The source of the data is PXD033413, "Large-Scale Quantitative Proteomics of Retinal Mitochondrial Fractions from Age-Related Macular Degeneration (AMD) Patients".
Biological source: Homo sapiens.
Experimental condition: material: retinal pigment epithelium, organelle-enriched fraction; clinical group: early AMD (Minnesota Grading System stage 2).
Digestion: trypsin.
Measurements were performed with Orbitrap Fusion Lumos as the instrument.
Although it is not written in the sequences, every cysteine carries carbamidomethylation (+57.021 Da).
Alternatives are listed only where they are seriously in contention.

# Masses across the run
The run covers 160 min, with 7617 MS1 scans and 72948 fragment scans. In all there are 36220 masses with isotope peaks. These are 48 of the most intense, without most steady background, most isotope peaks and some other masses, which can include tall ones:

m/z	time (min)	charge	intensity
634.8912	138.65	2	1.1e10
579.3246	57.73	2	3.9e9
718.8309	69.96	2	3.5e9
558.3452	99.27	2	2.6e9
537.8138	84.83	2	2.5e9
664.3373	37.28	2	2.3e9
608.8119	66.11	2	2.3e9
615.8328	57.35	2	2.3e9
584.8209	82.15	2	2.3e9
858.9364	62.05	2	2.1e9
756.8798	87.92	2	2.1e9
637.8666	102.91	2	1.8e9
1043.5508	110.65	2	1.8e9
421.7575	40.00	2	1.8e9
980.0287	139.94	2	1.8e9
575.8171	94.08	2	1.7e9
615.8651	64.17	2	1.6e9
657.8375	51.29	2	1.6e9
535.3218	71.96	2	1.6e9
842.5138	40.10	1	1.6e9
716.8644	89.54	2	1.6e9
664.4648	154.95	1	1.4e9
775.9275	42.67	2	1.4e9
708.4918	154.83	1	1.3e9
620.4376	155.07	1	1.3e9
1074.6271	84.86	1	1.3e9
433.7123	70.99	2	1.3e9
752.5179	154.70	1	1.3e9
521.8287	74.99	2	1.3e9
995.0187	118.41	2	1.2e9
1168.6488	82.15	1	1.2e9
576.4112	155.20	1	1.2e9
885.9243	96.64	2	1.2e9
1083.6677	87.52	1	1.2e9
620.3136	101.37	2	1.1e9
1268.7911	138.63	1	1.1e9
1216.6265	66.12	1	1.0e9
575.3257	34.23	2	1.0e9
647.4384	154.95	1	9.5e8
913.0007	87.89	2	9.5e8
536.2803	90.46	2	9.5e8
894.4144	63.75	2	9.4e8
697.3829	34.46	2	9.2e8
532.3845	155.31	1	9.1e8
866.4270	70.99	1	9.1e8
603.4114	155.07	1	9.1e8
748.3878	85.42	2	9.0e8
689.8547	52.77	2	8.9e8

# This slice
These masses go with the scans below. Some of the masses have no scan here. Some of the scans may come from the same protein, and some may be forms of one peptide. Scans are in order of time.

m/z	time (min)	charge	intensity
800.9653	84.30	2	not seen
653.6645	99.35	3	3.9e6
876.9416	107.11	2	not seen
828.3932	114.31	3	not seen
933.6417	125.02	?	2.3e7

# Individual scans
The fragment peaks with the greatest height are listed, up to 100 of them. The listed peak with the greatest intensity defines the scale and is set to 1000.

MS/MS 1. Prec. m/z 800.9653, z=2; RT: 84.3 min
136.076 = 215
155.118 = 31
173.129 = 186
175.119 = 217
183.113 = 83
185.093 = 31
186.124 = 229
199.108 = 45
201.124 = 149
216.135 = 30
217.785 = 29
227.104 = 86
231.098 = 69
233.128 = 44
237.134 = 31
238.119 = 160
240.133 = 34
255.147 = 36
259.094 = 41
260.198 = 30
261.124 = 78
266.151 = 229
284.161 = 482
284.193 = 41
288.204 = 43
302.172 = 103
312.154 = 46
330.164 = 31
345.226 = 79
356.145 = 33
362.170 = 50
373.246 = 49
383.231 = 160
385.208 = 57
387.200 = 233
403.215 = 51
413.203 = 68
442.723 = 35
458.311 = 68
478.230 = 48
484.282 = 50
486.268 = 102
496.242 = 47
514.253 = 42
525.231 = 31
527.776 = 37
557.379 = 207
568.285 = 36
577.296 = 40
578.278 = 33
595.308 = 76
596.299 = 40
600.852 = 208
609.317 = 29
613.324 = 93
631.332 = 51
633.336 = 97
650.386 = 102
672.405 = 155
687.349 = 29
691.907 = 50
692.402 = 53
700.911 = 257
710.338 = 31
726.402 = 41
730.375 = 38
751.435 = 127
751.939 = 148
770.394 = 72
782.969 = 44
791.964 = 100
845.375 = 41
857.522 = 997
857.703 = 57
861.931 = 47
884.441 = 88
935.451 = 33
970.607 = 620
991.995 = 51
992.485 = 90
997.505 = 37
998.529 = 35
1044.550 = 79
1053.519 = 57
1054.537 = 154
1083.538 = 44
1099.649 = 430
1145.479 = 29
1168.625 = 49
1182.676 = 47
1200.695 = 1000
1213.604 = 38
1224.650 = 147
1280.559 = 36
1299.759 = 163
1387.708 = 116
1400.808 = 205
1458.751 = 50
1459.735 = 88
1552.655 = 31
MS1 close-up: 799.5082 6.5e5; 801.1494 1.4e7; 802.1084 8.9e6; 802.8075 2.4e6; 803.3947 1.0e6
Assignment: VTTVTEIGKDVIGLR (confident, 99%)
Source protein: Coatomer subunit alpha (COPA, P53621)
Fragment ions: y11 (1200.695) | y8 (857.522) | y9 (970.607) | b3-H2O (284.161) | y10 (1099.649) | y13^2 (700.911) | int GK (186.124) | y1 (175.119) | y11^2 (600.852) | y5 (557.379) | y13 (1400.808) | a2 (173.129) | y12 (1299.759) | b4-H2O (383.231) | y6 (672.405) | b2 (201.124) | y14^2 M+1 (751.939) | y14^2 (751.435) | b3 (302.172) | y12^2 (650.386) | p-H2O^2 (791.964) | b6-H2O (613.324) | b2-H2O (183.113) | b10 (1044.550) | y3 (345.226) | int TE (231.098) | y4 (458.311) | int DVIG (385.208) | y13-NH3^2 (692.402) | b6 (631.332) | y13-H2O^2 (691.907) | b5-H2O (484.282) | int VTE-H2O (312.154) | y2 (288.204) | b7-H2O (726.402) | int VTE (330.164)

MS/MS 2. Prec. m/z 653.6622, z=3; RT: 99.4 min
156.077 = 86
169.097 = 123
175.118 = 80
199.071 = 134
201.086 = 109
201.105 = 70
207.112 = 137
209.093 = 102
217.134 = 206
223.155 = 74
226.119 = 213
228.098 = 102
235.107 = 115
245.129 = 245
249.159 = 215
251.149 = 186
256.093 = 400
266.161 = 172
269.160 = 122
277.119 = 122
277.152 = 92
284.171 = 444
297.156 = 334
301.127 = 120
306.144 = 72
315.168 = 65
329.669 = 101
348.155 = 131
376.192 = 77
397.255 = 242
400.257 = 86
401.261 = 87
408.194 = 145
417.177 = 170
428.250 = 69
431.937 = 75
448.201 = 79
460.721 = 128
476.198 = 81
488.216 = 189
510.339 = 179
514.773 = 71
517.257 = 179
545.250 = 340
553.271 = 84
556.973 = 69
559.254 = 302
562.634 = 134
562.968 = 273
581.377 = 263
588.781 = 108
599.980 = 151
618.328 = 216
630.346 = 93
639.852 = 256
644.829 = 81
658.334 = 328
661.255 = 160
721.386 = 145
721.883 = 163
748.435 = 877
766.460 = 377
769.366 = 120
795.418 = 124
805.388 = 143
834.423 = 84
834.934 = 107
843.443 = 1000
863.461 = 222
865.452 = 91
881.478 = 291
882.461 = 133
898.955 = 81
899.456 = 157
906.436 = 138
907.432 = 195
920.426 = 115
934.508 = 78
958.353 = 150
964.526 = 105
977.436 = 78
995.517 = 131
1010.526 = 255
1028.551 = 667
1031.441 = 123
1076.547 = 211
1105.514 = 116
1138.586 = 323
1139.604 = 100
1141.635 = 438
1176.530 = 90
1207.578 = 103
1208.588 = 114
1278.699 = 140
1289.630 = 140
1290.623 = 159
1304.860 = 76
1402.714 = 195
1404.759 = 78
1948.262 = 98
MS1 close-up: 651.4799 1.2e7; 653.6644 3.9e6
Assignment: unassigned

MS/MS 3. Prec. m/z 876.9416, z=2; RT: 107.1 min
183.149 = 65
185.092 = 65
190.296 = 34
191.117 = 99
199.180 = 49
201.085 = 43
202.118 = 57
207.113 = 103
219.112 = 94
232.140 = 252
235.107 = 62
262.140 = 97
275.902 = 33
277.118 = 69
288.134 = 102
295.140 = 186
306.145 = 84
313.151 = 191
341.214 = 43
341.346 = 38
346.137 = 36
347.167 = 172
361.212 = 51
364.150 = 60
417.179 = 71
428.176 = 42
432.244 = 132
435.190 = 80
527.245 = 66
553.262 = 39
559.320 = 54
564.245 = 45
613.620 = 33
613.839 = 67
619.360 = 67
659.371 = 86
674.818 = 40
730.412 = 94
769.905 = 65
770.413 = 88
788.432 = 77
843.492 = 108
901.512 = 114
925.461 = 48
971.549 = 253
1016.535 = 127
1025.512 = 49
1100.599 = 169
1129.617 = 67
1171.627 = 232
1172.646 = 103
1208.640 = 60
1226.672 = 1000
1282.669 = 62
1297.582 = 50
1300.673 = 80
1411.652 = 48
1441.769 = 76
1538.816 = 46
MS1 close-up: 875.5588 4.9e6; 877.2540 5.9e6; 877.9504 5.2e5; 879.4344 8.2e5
Assignment: FASFEAQ(+0.98)GALANIAVDK (confident, 99%)
Source protein: HLA class II histocompatibility antigen, DR alpha chain (HLA-DRA, P01903)
Fragment ions: y10 (971.549) | y12 (1171.627) | y11 (1100.599) | y4 (432.244) | y8 (843.492) | b3-H2O (288.134) | a2 (191.117) | y2 (262.140) | b2 (219.112) | y7 (730.412) | y6 (659.371) | b3 (306.145) | int ASFE (435.190) | y13 (1300.673) | y13-H2O (1282.669) | int SFE (364.150) | y3 (361.212) | b5-H2O (564.245) | int SFE-H2O (346.137)

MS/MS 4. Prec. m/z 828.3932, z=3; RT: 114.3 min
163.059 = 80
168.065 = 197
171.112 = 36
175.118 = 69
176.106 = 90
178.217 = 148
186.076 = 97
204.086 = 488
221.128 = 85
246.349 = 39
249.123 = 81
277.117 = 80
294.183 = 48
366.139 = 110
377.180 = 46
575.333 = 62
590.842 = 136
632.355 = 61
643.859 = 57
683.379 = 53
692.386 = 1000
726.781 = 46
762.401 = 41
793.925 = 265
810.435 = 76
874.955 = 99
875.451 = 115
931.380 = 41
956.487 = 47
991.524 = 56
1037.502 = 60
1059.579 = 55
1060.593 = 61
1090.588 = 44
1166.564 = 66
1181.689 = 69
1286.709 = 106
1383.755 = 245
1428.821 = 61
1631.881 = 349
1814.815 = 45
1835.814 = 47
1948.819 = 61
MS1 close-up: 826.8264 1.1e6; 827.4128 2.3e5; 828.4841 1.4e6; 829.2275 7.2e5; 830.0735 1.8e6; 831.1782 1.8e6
Assignment: FTPPVVN(+1054.37)VTWLR (probable, 90%)
Source protein: HLA class II histocompatibility antigen, DR alpha chain (HLA-DRA, P01903)
Fragment ions: oxonium HexNAc (204.086) | Y1 (1631.881) | oxonium HexNAc-2H2O (168.065) | y10^2 (590.842) | oxonium HexHexNAc (366.139) | oxonium HexNAc-H2O (186.076) | a2 (221.128) | b2 (249.123) | y1 (175.118) | y4 (575.333) | Y0 (1428.821) | y11-H2O^2 (632.355) | int PPV (294.183)

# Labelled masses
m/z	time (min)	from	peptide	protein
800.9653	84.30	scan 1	VTTVTEIGKDVIGLR	COPA
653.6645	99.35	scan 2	unassigned	-
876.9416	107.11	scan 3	FASFEAQ(+0.98)GALANIAVDK	HLA-DRA
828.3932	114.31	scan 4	FTPPVVN(+1054.37)VTWLR	HLA-DRA
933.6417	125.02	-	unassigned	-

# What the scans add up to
- Scans 3 and 4: 2 peptides of HLA class II histocompatibility antigen, DR alpha chain (HLA-DRA, P01903). These scans cover residues 76-92 and 137-148 of its 254 residues.